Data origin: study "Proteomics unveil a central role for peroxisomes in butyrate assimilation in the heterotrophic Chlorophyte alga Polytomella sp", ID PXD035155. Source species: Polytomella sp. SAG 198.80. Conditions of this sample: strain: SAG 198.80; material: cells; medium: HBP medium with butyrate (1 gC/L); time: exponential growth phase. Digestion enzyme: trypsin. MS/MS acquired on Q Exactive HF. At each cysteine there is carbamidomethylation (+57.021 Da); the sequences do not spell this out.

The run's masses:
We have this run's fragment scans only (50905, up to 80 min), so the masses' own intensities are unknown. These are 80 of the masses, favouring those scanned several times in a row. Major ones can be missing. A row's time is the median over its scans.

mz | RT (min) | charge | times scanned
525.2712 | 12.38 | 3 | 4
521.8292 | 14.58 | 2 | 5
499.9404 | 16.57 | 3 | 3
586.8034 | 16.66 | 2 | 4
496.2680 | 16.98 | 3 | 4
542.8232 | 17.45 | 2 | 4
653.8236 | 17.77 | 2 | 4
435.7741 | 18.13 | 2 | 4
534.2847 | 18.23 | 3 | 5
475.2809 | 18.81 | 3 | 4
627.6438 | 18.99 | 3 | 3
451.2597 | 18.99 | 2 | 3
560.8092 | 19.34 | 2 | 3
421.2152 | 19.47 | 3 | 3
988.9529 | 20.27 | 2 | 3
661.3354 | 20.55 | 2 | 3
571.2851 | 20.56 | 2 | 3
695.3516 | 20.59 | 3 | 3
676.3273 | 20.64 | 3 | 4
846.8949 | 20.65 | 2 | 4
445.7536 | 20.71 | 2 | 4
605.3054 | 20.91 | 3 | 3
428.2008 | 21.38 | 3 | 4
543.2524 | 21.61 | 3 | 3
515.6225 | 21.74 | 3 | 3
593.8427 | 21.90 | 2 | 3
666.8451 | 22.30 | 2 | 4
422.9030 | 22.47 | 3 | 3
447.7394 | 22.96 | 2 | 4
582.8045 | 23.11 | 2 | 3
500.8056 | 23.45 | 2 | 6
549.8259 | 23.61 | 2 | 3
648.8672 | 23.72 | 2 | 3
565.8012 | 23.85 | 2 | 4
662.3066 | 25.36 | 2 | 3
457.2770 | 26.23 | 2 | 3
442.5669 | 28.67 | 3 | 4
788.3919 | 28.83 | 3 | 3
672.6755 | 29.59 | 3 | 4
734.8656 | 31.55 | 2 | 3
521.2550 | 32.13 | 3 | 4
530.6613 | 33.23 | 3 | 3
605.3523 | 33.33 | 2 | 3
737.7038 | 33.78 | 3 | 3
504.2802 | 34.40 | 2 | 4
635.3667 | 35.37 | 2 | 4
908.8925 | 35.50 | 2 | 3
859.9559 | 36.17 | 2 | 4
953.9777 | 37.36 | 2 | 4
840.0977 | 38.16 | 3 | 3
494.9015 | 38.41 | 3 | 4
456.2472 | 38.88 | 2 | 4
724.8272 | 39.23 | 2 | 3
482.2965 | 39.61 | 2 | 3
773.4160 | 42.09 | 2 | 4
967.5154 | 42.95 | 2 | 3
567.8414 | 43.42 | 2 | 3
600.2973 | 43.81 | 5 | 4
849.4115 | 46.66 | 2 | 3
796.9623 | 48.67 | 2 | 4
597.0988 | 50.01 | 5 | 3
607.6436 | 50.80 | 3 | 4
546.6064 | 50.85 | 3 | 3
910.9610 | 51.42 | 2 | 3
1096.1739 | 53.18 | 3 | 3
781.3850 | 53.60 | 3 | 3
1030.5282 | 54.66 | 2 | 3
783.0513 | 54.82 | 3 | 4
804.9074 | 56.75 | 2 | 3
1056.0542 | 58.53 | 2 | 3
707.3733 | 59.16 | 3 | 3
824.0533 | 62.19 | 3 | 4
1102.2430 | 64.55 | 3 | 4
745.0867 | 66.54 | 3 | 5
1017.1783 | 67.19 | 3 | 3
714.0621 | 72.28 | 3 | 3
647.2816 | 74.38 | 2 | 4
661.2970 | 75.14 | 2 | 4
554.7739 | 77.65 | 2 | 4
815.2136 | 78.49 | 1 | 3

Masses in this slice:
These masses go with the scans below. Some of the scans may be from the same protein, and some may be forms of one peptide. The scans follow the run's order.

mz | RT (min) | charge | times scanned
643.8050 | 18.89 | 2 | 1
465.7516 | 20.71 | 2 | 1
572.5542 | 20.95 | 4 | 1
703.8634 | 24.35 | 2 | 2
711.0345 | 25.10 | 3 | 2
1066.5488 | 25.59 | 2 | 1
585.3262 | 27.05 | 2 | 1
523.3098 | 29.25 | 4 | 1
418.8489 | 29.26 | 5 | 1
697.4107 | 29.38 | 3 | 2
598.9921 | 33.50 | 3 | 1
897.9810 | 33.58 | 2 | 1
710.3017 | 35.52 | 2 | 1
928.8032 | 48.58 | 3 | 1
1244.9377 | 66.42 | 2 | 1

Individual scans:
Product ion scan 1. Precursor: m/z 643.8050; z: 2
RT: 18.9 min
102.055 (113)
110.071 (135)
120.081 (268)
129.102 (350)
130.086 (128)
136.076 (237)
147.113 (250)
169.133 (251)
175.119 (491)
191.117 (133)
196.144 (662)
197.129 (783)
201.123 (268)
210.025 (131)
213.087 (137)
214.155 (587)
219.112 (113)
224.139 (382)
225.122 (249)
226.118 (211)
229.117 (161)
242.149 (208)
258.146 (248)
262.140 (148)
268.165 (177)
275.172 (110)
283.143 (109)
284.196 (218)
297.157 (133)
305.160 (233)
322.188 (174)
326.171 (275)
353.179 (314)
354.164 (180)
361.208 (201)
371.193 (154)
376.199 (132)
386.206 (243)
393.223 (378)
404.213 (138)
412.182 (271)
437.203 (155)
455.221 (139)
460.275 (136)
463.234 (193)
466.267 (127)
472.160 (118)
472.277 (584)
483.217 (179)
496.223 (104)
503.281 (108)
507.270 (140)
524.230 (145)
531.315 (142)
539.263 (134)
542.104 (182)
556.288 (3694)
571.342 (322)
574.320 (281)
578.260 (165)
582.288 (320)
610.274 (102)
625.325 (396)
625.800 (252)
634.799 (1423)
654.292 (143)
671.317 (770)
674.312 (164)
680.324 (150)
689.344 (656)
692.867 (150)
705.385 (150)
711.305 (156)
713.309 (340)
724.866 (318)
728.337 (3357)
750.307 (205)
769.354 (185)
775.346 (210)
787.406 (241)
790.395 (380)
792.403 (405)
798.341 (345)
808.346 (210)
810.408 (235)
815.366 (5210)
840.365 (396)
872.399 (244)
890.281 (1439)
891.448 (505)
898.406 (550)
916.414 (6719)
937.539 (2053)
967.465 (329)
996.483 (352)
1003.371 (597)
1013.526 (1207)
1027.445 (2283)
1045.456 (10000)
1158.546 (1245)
Plausible peptides:
1) QLETSGDYAFR, probability 99%
Annotation: 102.055 [imm(E)], 120.081 [imm(F)], 136.076 [imm(Y)], 175.119 [y(1)], 191.117 [internal AF-CO], 214.155 [a(2)], 219.112 [internal AF], 224.139 [b(2)-H2O], 225.122 [b(2)-NH3], 242.149 [b(2)], 305.160 [y(2)-NH3], 322.188 [y(2)], 353.179 [b(3)-H2O], 354.164 [b(3)-NH3], 371.193 [b(3)], 376.199 [y(3)-NH3], 393.223 [y(3)], 455.221 [b(4)-NH3], 539.263 [y(4)-NH3], 556.288 [y(4)], 634.799 [p-H2O 2+], 654.292 [y(5)-NH3], 671.317 [y(5)], 711.305 [y(6)-NH3], 713.309 [b(7)-H2O], 728.337 [y(6)], 798.341 [y(7)-NH3], 815.366 [y(7)], 898.406 [y(8)-H2O], 916.414 [y(8)], 1027.445 [y(9)-H2O], 1045.456 [y(9)], 1158.546 [y(10)]

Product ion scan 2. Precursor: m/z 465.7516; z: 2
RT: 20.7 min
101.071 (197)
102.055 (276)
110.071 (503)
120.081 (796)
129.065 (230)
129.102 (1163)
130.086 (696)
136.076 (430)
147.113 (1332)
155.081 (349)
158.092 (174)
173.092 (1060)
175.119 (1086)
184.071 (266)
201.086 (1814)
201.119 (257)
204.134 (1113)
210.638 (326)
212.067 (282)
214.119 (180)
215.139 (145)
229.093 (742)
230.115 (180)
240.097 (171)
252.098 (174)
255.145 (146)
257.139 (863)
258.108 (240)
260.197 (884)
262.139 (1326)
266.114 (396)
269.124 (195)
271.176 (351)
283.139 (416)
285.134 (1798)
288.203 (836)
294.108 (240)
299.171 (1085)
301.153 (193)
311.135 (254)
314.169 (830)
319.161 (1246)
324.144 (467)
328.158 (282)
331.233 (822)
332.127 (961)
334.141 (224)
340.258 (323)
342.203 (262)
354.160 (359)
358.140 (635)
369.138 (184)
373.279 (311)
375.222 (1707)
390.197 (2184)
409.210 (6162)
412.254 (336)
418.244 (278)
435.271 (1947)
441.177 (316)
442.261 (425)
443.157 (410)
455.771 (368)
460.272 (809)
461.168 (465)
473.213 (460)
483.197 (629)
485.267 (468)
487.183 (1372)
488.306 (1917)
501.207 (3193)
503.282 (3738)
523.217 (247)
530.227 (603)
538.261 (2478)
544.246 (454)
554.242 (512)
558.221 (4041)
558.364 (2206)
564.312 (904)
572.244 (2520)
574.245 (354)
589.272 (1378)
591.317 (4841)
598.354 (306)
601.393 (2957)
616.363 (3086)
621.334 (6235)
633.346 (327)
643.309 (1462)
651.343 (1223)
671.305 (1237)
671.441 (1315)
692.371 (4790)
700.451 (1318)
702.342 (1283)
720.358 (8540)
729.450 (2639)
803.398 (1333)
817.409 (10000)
Plausible peptides:
1) IPEMEALK, probability 99%
Annotation: 102.055 [imm(E)], 129.102 [y(1)-H2O], 130.086 [y(1)-NH3], 147.113 [y(1)], 260.197 [y(2)], 331.233 [y(3)], 332.127 [internal MEA], 358.140 [internal PEM], 409.210 [y(7) 2+], 442.261 [y(4)-H2O], 460.272 [y(4)], 461.168 [internal EMEA], 487.183 [internal PEME], 558.221 [internal PEMEA], 591.317 [y(5)], 643.309 [a(6)], 671.305 [b(6)], 702.342 [y(6)-H2O], 720.358 [y(6)], 817.409 [y(7)]
Likely interfering peptide: AELLLADGK (2+, m/z 465.27): 201.086 [b(2)], 204.134 [y(2)], 314.169 [b(3)], 319.161 [y(3)], 390.197 [y(4)], 503.282 [y(5)], 616.363 [y(6)], 729.450 [y(7)]

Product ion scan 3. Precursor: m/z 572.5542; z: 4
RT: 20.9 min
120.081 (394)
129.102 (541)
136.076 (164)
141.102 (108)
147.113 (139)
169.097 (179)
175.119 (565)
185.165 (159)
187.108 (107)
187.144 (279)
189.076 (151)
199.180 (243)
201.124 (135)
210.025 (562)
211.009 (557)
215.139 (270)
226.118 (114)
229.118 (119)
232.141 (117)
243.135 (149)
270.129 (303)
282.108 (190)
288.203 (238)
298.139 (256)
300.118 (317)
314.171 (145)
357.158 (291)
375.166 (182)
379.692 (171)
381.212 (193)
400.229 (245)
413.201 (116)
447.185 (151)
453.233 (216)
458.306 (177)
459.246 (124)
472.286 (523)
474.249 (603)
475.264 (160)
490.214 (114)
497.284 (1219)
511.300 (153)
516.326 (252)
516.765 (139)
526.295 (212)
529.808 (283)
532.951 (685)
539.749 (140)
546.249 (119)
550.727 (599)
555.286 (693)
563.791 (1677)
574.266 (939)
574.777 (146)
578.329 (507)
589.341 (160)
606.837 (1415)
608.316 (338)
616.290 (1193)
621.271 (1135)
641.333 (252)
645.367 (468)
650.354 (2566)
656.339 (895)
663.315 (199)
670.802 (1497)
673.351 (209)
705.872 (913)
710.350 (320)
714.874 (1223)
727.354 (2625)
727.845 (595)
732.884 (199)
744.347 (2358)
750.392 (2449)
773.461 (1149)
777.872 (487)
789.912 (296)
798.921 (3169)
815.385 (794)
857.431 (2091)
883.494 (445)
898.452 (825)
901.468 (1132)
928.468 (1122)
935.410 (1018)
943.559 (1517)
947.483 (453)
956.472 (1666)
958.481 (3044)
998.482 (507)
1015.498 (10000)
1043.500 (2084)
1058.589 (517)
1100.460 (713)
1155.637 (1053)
Plausible peptides:
1) IIDTTFPAESGPDGLKENVKR, probability 99%
Annotation: 120.081 [imm(F)], 175.119 [y(1)], 199.180 [a(2)], 298.139 [internal PAE], 472.286 [y(8) 2+], 516.326 [y(4)], 529.808 [y(9) 2+], 532.951 [y(15) 3+], 578.329 [y(10) 2+], 606.837 [y(11) 2+], 645.367 [y(5)], 650.354 [y(12) 2+], 673.351 [b(6)-H2O], 705.872 [y(13)-H2O 2+], 714.874 [y(13) 2+], 750.392 [y(14) 2+], 773.461 [y(6)], 789.912 [y(15)-H2O 2+], 798.921 [y(15) 2+], 943.559 [y(8)], 1058.589 [y(9)], 1155.637 [y(10)]

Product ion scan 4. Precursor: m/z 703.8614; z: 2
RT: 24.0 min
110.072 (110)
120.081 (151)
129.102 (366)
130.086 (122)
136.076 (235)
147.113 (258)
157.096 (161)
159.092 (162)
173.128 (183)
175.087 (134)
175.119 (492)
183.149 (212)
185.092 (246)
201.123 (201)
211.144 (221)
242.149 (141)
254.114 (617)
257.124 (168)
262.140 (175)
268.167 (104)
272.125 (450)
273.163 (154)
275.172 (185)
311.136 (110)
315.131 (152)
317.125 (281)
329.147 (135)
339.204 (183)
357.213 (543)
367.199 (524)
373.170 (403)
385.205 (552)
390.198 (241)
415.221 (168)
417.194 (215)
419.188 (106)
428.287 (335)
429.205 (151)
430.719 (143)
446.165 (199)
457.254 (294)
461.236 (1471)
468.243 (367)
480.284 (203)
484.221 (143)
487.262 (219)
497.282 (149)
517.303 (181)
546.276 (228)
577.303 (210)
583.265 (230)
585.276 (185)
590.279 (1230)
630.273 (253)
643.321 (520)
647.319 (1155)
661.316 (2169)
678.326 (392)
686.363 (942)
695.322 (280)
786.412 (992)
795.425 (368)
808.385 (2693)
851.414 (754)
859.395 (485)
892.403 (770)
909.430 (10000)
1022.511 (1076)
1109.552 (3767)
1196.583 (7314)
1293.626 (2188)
Plausible peptides:
1) IPSSITFAEAQDK, probability 99%
Annotation: 120.081 [imm(F)], 129.102 [y(1)-H2O], 130.086 [y(1)-NH3], 147.113 [y(1)], 157.096 [internal PS-CO], 173.128 [internal SI-CO], 183.149 [a(2)], 185.092 [internal PS], 201.123 [internal SI], 211.144 [b(2)], 254.114 [internal PSS-H2O], 262.140 [y(2)], 272.125 [internal PSS], 311.136 [internal EAQ-H2O], 315.131 [internal AQD], 329.147 [internal EAQ], 357.213 [a(4)], 367.199 [b(4)-H2O], 373.170 [y(3)-NH3], 385.205 [b(4)], 390.198 [y(3)], 461.236 [y(4)], 480.284 [b(5)-H2O], 546.276 [y(10)-H2O 2+], 590.279 [y(5)], 647.319 [y(12) 2+], 661.316 [y(6)], 808.385 [y(7)], 892.403 [y(8)-NH3], 909.430 [y(8)], 1022.511 [y(9)], 1109.552 [y(10)], 1196.583 [y(11)], 1293.626 [y(12)]

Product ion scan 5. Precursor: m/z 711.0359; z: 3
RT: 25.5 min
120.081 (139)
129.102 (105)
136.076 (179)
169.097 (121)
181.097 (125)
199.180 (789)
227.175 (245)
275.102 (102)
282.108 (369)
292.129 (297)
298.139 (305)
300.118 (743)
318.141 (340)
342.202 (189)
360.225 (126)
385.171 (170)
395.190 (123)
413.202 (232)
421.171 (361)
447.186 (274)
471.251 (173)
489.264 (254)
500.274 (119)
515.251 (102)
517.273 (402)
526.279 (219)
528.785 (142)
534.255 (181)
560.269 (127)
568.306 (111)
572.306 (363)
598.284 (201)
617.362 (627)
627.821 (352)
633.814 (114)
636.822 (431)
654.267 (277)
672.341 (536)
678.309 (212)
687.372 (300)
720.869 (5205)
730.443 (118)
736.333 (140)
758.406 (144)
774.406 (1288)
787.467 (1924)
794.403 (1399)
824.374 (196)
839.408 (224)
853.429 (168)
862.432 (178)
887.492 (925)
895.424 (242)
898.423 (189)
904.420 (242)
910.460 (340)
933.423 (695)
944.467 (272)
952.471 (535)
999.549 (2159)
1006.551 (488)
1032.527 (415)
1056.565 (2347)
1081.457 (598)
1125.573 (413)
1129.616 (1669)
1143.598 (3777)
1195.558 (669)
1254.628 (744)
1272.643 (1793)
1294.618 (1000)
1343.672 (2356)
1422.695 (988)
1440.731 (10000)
Against scan 3, this peptide measures about 156.10 Da lighter. Moved by the same mass: that scan's y(4) to 360.225 (y(3) here), y(5) to 489.264 (y(4) here), y(6) to 617.362 (y(5) here), y(8) to 787.467 (y(7) here), y(10) to 999.549 (y(9) here).
Plausible peptides:
1) IIDTTFPAESGPDGLKENVK, probability 99%
Annotation: 120.081 [imm(F)], 129.102 [y(1)-H2O], 169.097 [internal PA], 199.180 [a(2)], 227.175 [b(2)], 298.139 [internal PAE], 342.202 [b(3)], 360.225 [y(3)], 385.171 [internal PAES], 471.251 [y(4)-H2O], 489.264 [y(4)], 500.274 [y(9) 2+], 526.279 [b(5)-H2O], 528.785 [y(10) 2+], 572.306 [y(11) 2+], 617.362 [y(5)], 627.821 [y(12)-H2O 2+], 636.822 [y(12) 2+], 672.341 [y(13) 2+], 720.869 [y(14) 2+], 730.443 [y(6)], 787.467 [y(7)], 794.403 [y(15) 2+], 999.549 [y(9)], 1056.565 [y(10)], 1125.573 [y(11)-H2O], 1143.598 [y(11)], 1254.628 [y(12)-H2O], 1272.643 [y(12)], 1343.672 [y(13)], 1440.731 [y(14)]

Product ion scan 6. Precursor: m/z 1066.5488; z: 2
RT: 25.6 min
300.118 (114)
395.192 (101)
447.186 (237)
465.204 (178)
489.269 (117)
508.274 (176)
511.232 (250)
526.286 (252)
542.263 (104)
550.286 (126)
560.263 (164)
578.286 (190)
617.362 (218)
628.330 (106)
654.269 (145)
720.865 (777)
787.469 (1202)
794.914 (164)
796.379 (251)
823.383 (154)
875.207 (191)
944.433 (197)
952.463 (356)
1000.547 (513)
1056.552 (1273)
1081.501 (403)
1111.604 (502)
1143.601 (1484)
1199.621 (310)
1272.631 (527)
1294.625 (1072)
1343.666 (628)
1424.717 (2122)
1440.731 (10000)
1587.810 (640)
Plausible peptides:
1) IIDTTFPAESGPDGLKENVK at M+1, probability 90%
Annotation: 489.269 [y(4)], 526.286 [b(5)-H2O], 617.362 [y(5)], 720.865 [y(14) 2+], 787.469 [y(7)], 944.433 [y(18)-NH3 2+], 1056.552 [y(10)], 1143.601 [y(11)], 1272.631 [y(12)], 1343.666 [y(13)], 1440.731 [y(14)], 1587.810 [y(15)]

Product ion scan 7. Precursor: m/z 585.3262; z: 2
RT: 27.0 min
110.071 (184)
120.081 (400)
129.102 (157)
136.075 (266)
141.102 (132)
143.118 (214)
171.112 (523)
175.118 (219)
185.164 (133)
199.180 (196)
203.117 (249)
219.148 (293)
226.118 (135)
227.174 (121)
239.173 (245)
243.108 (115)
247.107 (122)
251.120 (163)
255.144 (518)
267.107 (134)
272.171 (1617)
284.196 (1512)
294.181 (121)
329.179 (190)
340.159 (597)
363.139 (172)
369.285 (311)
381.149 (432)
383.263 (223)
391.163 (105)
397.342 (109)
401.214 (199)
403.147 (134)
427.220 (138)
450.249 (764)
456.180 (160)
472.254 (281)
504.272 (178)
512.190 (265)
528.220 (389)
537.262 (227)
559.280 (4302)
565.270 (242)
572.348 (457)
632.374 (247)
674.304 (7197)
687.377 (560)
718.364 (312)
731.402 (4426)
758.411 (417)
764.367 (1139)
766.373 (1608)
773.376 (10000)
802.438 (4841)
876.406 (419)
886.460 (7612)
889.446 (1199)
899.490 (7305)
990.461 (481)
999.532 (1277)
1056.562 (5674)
Plausible peptides:
1) IGLLVDSAEPR, probability 99%
Annotation: 143.118 [a(2)], 171.112 [b(2)], 175.118 [y(1)], 199.180 [internal LL-CO], 227.174 [internal LL], 255.144 [y(2)-NH3], 272.171 [y(2)], 284.196 [b(3)], 383.263 [internal GLLV], 401.214 [y(3)], 403.147 [internal DSAE], 472.254 [y(4)], 559.280 [y(5)], 674.304 [y(6)], 773.376 [y(7)], 886.460 [y(8)], 1056.562 [y(10)]

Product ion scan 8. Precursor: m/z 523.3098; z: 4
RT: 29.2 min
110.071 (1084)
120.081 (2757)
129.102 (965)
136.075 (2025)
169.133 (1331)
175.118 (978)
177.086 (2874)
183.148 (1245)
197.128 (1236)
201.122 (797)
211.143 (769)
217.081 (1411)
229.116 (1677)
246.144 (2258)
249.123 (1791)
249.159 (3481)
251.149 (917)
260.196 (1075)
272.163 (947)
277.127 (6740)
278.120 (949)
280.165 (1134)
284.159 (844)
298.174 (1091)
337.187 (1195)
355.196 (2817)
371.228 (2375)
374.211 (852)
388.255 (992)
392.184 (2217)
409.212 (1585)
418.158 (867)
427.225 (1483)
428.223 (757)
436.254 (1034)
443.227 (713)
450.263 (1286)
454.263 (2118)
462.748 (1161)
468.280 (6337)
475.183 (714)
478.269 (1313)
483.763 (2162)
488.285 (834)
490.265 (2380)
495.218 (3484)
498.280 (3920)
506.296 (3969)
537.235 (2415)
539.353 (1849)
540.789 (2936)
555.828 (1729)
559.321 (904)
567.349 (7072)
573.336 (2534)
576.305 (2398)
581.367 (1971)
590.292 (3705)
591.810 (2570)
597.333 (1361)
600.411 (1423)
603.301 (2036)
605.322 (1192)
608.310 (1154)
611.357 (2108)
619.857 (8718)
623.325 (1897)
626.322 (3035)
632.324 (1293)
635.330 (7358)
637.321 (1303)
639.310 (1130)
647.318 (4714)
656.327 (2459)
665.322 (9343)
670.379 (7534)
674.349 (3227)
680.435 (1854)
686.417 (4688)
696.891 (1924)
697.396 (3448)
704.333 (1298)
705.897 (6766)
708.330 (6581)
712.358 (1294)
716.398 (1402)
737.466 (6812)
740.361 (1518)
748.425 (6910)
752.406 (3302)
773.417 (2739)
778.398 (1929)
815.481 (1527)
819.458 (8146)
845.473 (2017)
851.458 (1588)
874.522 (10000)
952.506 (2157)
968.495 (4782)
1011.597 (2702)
Plausible peptides:
1) VPVSALLATGAVHHHLVQLK, probability 99%
Annotation: 110.071 [imm(H)], 129.102 [y(1)-H2O], 169.133 [a(2)], 197.128 [b(2)], 260.196 [y(2)], 284.159 [internal PVS], 355.196 [internal PVSA], 371.228 [y(3)-NH3], 388.255 [y(3)], 436.254 [b(5)-H2O], 454.263 [b(5)], 468.280 [internal PVSAL], 506.296 [y(8) 2+], 539.353 [a(6)], 555.828 [y(9) 2+], 567.349 [b(6)], 581.367 [internal PVSALL], 600.411 [y(5)], 619.857 [y(11) 2+], 670.379 [y(12) 2+], 680.435 [b(7)], 696.891 [y(13)-H2O 2+], 697.396 [y(13)-NH3 2+], 705.897 [y(13) 2+], 737.466 [y(6)], 874.522 [y(7)], 1011.597 [y(8)]

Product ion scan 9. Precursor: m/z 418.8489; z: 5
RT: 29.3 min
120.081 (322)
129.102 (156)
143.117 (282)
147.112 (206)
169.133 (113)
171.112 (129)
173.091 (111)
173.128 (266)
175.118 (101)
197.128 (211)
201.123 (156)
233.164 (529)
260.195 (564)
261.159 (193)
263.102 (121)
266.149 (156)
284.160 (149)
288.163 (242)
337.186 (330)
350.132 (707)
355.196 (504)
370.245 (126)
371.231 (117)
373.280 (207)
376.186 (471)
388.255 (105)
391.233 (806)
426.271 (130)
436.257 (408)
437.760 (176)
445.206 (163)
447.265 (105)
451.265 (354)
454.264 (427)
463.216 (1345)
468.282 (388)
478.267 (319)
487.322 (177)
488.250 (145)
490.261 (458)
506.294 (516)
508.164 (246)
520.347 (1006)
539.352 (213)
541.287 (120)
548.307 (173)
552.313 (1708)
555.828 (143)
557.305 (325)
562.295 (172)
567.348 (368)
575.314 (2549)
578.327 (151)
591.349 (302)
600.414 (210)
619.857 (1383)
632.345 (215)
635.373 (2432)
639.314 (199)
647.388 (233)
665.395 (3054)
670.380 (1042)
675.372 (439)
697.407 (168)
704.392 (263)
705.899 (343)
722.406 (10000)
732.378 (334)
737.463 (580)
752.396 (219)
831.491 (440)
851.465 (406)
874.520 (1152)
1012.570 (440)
The same neutral mass as scan 8, in a different charge state and at about the same time. Shared peaks include that scan's y(3), y(6), y(7), y(8) 2+, y(9) 2+, y(11) 2+, y(12) 2+ and y(13) 2+.
Plausible peptides:
1) VPVSALLATGAVHHHLVQLK, probability 99%
Annotation: 129.102 [y(1)-H2O], 147.112 [y(1)], 169.133 [a(2)], 197.128 [b(2)], 260.195 [y(2)], 370.245 [y(3)-H2O], 371.231 [y(3)-NH3], 388.255 [y(3)], 426.271 [a(5)], 436.257 [b(5)-H2O], 437.760 [y(7) 2+], 454.264 [b(5)], 487.322 [y(4)], 506.294 [y(8) 2+], 539.352 [a(6)], 555.828 [y(9) 2+], 567.348 [b(6)], 591.349 [y(10) 2+], 619.857 [y(11) 2+], 670.380 [y(12) 2+], 697.407 [p 3+], 705.899 [y(13) 2+], 737.463 [y(6)], 874.520 [y(7)]
Likely interfering peptide: LSDFLIK (2+, m/z 418.25): 201.123 [b(2)], 373.280 [y(3)], 463.216 [b(4)], 520.347 [y(4)], 635.373 [y(5)], 722.406 [y(6)]

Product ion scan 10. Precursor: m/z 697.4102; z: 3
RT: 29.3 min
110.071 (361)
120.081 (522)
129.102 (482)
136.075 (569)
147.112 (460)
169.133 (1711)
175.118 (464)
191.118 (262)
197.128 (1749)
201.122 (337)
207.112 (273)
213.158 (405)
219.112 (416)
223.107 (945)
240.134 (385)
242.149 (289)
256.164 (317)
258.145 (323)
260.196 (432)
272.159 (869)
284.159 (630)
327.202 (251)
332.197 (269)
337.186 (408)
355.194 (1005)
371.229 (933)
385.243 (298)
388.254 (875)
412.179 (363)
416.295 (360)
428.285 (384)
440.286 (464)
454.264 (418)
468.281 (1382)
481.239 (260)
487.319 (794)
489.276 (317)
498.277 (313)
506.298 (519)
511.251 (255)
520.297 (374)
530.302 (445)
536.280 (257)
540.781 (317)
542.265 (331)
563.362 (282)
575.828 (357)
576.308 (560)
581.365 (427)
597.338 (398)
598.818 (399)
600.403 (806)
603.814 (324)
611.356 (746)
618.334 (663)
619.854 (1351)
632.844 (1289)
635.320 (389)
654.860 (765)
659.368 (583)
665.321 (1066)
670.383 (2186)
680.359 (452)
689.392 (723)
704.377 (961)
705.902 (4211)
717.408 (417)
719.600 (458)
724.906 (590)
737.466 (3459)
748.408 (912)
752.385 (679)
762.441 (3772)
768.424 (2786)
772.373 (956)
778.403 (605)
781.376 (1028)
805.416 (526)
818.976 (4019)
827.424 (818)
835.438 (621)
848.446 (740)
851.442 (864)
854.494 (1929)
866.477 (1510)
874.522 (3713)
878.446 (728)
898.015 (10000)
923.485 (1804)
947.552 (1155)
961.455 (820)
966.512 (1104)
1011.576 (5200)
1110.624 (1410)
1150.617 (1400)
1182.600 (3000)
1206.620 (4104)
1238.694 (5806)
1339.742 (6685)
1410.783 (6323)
The same neutral mass as scan 9, in a different charge state and at about the same time. The peaks in common include scan 9's y(3), y(4), y(6), y(7), y(8) 2+, y(11) 2+, y(12) 2+ and y(13) 2+.
Plausible peptides:
1) VPVSALLATGAVHHHLVQLK, probability 99%
Annotation: 110.071 [imm(H)], 129.102 [y(1)-H2O], 147.112 [y(1)], 169.133 [a(2)], 197.128 [b(2)], 213.158 [internal LV], 240.134 [internal VSA-H2O], 242.149 [internal QL], 258.145 [internal VSA], 260.196 [y(2)], 272.159 [internal SAL], 284.159 [internal PVS], 355.194 [internal PVSA], 371.229 [y(3)-NH3], 385.243 [internal SALL], 388.254 [y(3)], 412.179 [internal HHH], 454.264 [b(5)], 468.281 [internal PVSAL], 487.319 [y(4)], 506.298 [y(8) 2+], 511.251 [internal VHHH], 581.365 [internal PVSALL], 600.403 [y(5)], 619.854 [y(11) 2+], 670.383 [y(12) 2+], 705.902 [y(13) 2+], 737.466 [y(6)], 762.441 [y(14) 2+], 818.976 [y(15) 2+], 854.494 [y(16) 2+], 874.522 [y(7)], 898.015 [y(17) 2+], 947.552 [y(18) 2+], 1011.576 [y(8)], 1238.694 [y(11)], 1339.742 [y(12)], 1410.783 [y(13)]

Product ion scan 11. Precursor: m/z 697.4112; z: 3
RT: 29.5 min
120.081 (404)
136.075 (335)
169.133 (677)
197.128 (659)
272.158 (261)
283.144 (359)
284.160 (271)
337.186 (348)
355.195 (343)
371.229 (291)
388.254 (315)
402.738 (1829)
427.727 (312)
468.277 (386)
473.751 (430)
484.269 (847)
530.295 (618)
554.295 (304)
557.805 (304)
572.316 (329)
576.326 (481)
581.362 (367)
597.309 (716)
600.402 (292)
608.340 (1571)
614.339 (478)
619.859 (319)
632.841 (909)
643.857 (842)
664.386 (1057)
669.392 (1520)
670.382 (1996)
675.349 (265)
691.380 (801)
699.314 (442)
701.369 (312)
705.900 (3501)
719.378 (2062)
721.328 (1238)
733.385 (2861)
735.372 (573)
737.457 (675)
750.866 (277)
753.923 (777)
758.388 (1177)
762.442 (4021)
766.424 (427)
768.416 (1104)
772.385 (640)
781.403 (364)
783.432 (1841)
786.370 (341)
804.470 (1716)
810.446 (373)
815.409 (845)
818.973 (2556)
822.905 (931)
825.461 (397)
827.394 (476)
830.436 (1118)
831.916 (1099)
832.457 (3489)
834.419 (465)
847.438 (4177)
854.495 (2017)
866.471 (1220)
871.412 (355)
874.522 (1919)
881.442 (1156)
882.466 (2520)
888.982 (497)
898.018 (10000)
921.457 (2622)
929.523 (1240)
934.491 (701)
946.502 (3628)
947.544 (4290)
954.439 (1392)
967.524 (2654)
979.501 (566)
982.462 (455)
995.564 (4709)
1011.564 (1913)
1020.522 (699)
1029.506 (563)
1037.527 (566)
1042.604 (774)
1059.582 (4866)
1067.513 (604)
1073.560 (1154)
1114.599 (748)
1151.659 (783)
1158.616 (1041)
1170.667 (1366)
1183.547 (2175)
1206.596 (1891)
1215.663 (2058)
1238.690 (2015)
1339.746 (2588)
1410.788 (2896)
Same neutral mass as scan 8, at another charge and at about the same time. Recurring here: scan 8's b(2), y(3), y(5), y(6), y(7), y(11) 2+, y(12) 2+ and y(13) 2+.
Plausible peptides:
1) VPVSALLATGAVHHHLVQLK, probability 99%
Annotation: 169.133 [a(2)], 197.128 [b(2)], 272.158 [internal SAL], 284.160 [internal PVS], 355.195 [internal PVSA], 371.229 [y(3)-NH3], 388.254 [y(3)], 468.277 [internal PVSAL], 581.362 [internal PVSALL], 600.402 [y(5)], 619.859 [y(11) 2+], 664.386 [y(19) 3+], 670.382 [y(12) 2+], 705.900 [y(13) 2+], 737.457 [y(6)], 753.923 [y(14)-NH3 2+], 762.442 [y(14) 2+], 818.973 [y(15) 2+], 854.495 [y(16) 2+], 874.522 [y(7)], 898.018 [y(17) 2+], 947.544 [y(18) 2+], 1011.564 [y(8)], 1238.690 [y(11)], 1339.746 [y(12)], 1410.788 [y(13)]

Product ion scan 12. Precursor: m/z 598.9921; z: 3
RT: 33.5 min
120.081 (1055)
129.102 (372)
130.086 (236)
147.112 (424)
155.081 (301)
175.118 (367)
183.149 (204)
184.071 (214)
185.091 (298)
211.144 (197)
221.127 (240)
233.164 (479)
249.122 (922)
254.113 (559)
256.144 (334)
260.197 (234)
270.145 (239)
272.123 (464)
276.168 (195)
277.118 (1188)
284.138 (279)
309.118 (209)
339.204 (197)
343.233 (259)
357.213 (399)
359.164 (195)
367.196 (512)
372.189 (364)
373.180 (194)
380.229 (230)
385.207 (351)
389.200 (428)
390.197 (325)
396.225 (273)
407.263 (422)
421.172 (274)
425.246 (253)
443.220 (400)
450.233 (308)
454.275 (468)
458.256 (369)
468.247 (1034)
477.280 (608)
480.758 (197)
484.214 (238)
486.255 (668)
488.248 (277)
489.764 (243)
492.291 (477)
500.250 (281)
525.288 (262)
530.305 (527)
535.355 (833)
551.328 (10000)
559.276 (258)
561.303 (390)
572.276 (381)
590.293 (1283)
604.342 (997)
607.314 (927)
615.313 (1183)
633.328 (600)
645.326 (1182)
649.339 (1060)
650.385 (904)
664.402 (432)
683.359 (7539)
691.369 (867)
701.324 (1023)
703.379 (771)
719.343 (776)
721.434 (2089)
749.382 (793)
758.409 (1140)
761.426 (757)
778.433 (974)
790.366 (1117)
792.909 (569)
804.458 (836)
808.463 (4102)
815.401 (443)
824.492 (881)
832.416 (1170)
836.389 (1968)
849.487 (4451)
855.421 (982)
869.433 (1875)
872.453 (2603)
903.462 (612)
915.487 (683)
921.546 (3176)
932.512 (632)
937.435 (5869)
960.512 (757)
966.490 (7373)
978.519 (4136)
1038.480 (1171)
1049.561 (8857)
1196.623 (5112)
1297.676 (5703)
Against scan 4, this peptide measures about 388.25 Da heavier. The peaks in common include scan 4's b(2), b(4) and y(1). Moved by the same mass: that scan's y(2) to 650.385 (y(5) here), y(3) to 778.433 (y(6) here), y(4) to 849.487 (y(7) here), y(5) to 978.519 (y(8) here), y(6) to 1049.561 (y(9) here).
Plausible peptides:
1) IPSSITFAEAQDKFIK, probability 99%
Annotation: 120.081 [imm(F)], 129.102 [y(1)-H2O], 130.086 [y(1)-NH3], 147.112 [y(1)], 183.149 [a(2)], 211.144 [b(2)], 254.113 [internal PSS-H2O], 260.197 [y(2)], 272.123 [internal PSS], 357.213 [a(4)], 367.196 [b(4)-H2O], 372.189 [internal QDK], 385.207 [b(4)], 389.200 [internal SSIT], 407.263 [y(3)], 425.246 [y(7) 2+], 443.220 [internal AQDK], 480.758 [y(8)-H2O 2+], 486.255 [internal PSSIT], 489.764 [y(8) 2+], 525.288 [y(9) 2+], 535.355 [y(4)], 649.339 [y(11) 2+], 650.385 [y(5)], 761.426 [y(6)-NH3], 778.433 [y(6)], 792.909 [y(14) 2+], 849.487 [y(7)], 960.512 [y(8)-H2O], 978.519 [y(8)], 1049.561 [y(9)], 1196.623 [y(10)], 1297.676 [y(11)]

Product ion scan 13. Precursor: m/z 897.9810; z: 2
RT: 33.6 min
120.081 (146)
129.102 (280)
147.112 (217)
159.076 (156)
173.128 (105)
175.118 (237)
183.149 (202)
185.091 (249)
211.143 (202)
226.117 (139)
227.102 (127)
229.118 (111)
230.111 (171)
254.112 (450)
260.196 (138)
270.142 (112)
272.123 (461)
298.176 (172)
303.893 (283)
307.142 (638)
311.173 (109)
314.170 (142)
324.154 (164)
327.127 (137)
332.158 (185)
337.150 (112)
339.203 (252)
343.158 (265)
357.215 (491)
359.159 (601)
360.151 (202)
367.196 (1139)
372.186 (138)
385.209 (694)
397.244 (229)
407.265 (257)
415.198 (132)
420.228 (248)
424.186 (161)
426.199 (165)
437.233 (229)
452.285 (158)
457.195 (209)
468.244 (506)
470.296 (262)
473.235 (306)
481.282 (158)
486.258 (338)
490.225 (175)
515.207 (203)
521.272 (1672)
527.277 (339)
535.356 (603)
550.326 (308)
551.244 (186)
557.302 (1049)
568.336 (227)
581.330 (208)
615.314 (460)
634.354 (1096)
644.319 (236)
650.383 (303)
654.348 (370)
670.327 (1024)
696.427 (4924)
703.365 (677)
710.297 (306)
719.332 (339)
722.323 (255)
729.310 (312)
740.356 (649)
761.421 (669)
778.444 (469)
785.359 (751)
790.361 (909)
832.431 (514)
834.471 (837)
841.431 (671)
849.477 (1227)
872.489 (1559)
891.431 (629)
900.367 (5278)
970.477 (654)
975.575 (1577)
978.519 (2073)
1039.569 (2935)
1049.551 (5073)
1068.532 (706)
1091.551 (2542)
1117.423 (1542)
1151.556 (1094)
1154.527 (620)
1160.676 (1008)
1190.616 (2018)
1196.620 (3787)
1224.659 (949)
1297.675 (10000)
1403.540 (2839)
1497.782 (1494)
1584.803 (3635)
The same neutral mass as scan 12, at another charge and at about the same time. Shared peaks include that scan's y(4), y(5), y(6), y(7), y(8), y(9), y(10) and y(11).
Plausible peptides:
1) IPSSITFAEAQDKFIK, probability 99%
Annotation: 120.081 [imm(F)], 129.102 [y(1)-H2O], 147.112 [y(1)], 183.149 [a(2)], 211.143 [b(2)], 254.112 [internal PSS-H2O], 260.196 [y(2)], 272.123 [internal PSS], 298.176 [b(3)], 367.196 [b(4)-H2O], 372.186 [internal QDK], 385.209 [b(4)], 407.265 [y(3)], 535.356 [y(4)], 581.330 [b(6)-H2O], 650.383 [y(5)], 761.421 [y(6)-NH3], 778.444 [y(6)], 832.431 [y(15)-H2O 2+], 841.431 [y(15) 2+], 849.477 [y(7)], 978.519 [y(8)], 1049.551 [y(9)], 1196.620 [y(10)], 1297.675 [y(11)], 1497.782 [y(13)], 1584.803 [y(14)]

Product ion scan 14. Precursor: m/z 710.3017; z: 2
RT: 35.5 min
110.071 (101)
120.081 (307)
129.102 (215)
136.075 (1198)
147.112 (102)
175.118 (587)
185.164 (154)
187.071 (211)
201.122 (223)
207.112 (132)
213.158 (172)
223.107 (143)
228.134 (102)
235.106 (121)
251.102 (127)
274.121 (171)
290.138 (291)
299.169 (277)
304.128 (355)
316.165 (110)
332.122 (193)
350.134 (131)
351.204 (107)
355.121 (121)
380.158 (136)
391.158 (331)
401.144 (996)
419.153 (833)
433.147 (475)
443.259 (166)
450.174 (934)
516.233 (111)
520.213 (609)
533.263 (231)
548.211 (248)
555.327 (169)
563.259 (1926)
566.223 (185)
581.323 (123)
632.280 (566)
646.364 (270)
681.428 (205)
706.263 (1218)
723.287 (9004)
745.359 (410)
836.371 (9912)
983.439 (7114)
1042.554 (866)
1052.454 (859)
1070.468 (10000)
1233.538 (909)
Plausible peptides:
1) EGYSFICLCDR, probability 99%
Annotation: 120.081 [imm(F)], 136.075 [imm(Y)], 175.118 [y(1)], 187.071 [b(2)], 207.112 [internal SF-CO], 223.107 [internal YS-CO], 235.106 [internal SF], 251.102 [internal YS], 274.121 [internal IC], 332.122 [b(3)-H2O], 350.134 [b(3)], 419.153 [b(4)-H2O], 433.147 [y(3)-NH3], 450.174 [y(3)], 563.259 [y(4)], 566.223 [b(5)-H2O], 706.263 [y(5)-NH3], 723.287 [y(5)], 836.371 [y(6)], 983.439 [y(7)], 1052.454 [y(8)-H2O], 1070.468 [y(8)], 1233.538 [y(9)]

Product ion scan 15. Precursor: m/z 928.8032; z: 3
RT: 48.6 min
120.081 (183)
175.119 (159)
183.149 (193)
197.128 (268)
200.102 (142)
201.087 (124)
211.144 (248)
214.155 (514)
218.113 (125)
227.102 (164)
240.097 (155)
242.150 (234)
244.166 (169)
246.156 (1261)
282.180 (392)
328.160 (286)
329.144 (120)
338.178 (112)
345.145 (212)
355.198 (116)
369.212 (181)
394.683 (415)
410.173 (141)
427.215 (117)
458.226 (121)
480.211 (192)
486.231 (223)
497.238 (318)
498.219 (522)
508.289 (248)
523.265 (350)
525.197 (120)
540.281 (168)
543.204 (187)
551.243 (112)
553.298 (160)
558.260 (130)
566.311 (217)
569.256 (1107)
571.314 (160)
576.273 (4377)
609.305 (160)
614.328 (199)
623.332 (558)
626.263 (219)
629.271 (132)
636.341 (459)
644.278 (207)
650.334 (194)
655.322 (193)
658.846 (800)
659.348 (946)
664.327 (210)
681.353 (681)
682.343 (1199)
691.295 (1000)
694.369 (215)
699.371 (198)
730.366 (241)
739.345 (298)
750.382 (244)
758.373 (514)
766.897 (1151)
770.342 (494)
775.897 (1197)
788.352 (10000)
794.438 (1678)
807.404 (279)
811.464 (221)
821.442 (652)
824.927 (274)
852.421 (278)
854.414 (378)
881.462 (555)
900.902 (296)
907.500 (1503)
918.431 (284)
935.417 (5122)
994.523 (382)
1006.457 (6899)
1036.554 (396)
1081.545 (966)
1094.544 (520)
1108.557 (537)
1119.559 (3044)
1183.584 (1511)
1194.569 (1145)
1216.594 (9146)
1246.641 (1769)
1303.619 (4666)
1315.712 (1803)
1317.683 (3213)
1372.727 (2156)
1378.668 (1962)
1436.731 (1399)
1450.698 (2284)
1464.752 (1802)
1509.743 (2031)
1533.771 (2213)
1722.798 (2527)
Plausible peptides:
1) QLGTDALILHSNAFSPIAFPDGSADAR, probability 99%
Annotation: 120.081 [imm(F)], 175.119 [y(1)], 183.149 [internal PI-CO], 211.144 [internal PI], 214.155 [a(2)], 242.150 [b(2)], 246.156 [y(2)], 282.180 [internal PIA], 369.212 [internal SPIA], 394.683 [y(8) 2+], 497.238 [b(5)-H2O], 498.219 [b(5)-NH3], 543.204 [internal PDGSAD], 558.260 [y(6)-H2O], 566.311 [b(11)-H2O 2+], 569.256 [b(6)-NH3], 576.273 [y(6)], 623.332 [b(12)-H2O 2+], 658.846 [b(13)-H2O 2+], 659.348 [b(13)-NH3 2+], 681.353 [b(7)-H2O], 682.343 [b(7)-NH3], 691.295 [y(7)], 699.371 [b(7)], 770.342 [y(8)-H2O], 775.897 [b(15)-H2O 2+], 788.352 [y(8)], 794.438 [b(8)-H2O], 824.927 [b(16)-NH3 2+], 881.462 [b(17)-NH3 2+], 935.417 [y(9)], 1006.457 [y(10)], 1119.559 [y(11)], 1216.594 [y(12)], 1246.641 [b(12)-NH3], 1303.619 [y(13)], 1317.683 [b(13)-NH3], 1450.698 [y(14)], 1464.752 [b(14)-NH3], 1722.798 [y(17)]

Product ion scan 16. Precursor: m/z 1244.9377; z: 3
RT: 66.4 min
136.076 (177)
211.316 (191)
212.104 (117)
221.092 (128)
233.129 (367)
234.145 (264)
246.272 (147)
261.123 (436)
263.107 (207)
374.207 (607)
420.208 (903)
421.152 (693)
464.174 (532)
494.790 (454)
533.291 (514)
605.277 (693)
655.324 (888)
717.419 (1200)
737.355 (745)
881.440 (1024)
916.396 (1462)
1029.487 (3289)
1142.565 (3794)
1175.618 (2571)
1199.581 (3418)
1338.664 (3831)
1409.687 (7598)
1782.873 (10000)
Plausible peptides:
1) EIHQFCTLLGYGADAICPYLAYESLEALIADSK at M+1, probability 90%
Annotation: 136.076 [imm(Y)], 221.092 [internal GY], 233.129 [internal PY-CO], 234.145 [y(2)], 261.123 [internal PY], 374.207 [internal PYL], 420.208 [y(4)], 421.152 [internal CPY], 533.291 [y(5)], 655.324 [b(5)], 717.419 [y(7)], 737.355 [b(13)-NH3 2+], 916.396 [b(7)], 1029.487 [b(8)], 1142.565 [b(9)], 1175.618 [y(11)], 1199.581 [b(10)], 1338.664 [y(12)]

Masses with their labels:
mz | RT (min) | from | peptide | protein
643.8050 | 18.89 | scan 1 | QLETSGDYAFR | Glutamine amidotransferase type-2 domain-containing protein (A0A7S0VRE8)
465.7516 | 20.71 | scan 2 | IPEMEALK | Glutamine amidotransferase type-2 domain-containing protein (A0A7S0VRE8)
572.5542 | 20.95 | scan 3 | IIDTTFPAESGPDGLKENVKR | Glutamine amidotransferase type-2 domain-containing protein (A0A7S0VRE8)
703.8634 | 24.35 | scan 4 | IPSSITFAEAQDK | Glutamine amidotransferase type-2 domain-containing protein (A0A7S0VRE8)
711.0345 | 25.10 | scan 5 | IIDTTFPAESGPDGLKENVK | Glutamine amidotransferase type-2 domain-containing protein (A0A7S0VRE8)
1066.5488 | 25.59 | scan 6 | IIDTTFPAESGPDGLKENVK at M+1 | Glutamine amidotransferase type-2 domain-containing protein (A0A7S0VRE8)
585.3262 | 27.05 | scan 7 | IGLLVDSAEPR | Glutamine amidotransferase type-2 domain-containing protein (A0A7S0VRE8)
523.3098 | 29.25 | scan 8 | VPVSALLATGAVHHHLVQLK | Glutamine amidotransferase type-2 domain-containing protein (A0A7S0VRE8)
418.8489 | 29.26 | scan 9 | VPVSALLATGAVHHHLVQLK | Glutamine amidotransferase type-2 domain-containing protein (A0A7S0VRE8)
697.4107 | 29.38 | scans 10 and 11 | VPVSALLATGAVHHHLVQLK | Glutamine amidotransferase type-2 domain-containing protein (A0A7S0VRE8)
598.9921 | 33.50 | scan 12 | IPSSITFAEAQDKFIK | Glutamine amidotransferase type-2 domain-containing protein (A0A7S0VRE8)
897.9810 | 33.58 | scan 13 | IPSSITFAEAQDKFIK | Glutamine amidotransferase type-2 domain-containing protein (A0A7S0VRE8)
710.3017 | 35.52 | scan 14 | EGYSFICLCDR | Glutamine amidotransferase type-2 domain-containing protein (A0A7S0VRE8)
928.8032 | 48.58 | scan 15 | QLGTDALILHSNAFSPIAFPDGSADAR | Glutamine amidotransferase type-2 domain-containing protein (A0A7S0VRE8)
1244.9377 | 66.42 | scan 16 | EIHQFCTLLGYGADAICPYLAYESLEALIADSK at M+1 | Glutamine amidotransferase type-2 domain-containing protein (A0A7S0VRE8)

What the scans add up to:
- Scans 1, 2, 3, 4, 5, 6, 7, 8, 9, 10, 11, 12, 13, 14, 15 and 16: 11 peptides of Glutamine amidotransferase type-2 domain-containing protein (PPAR00522_LOCUS19650, A0A7S0VRE8, Polytomella parva). These scans cover residues 673-680, 691-711, 722-732, 739-758, 763-822 and 877-914 of its 1701 residues.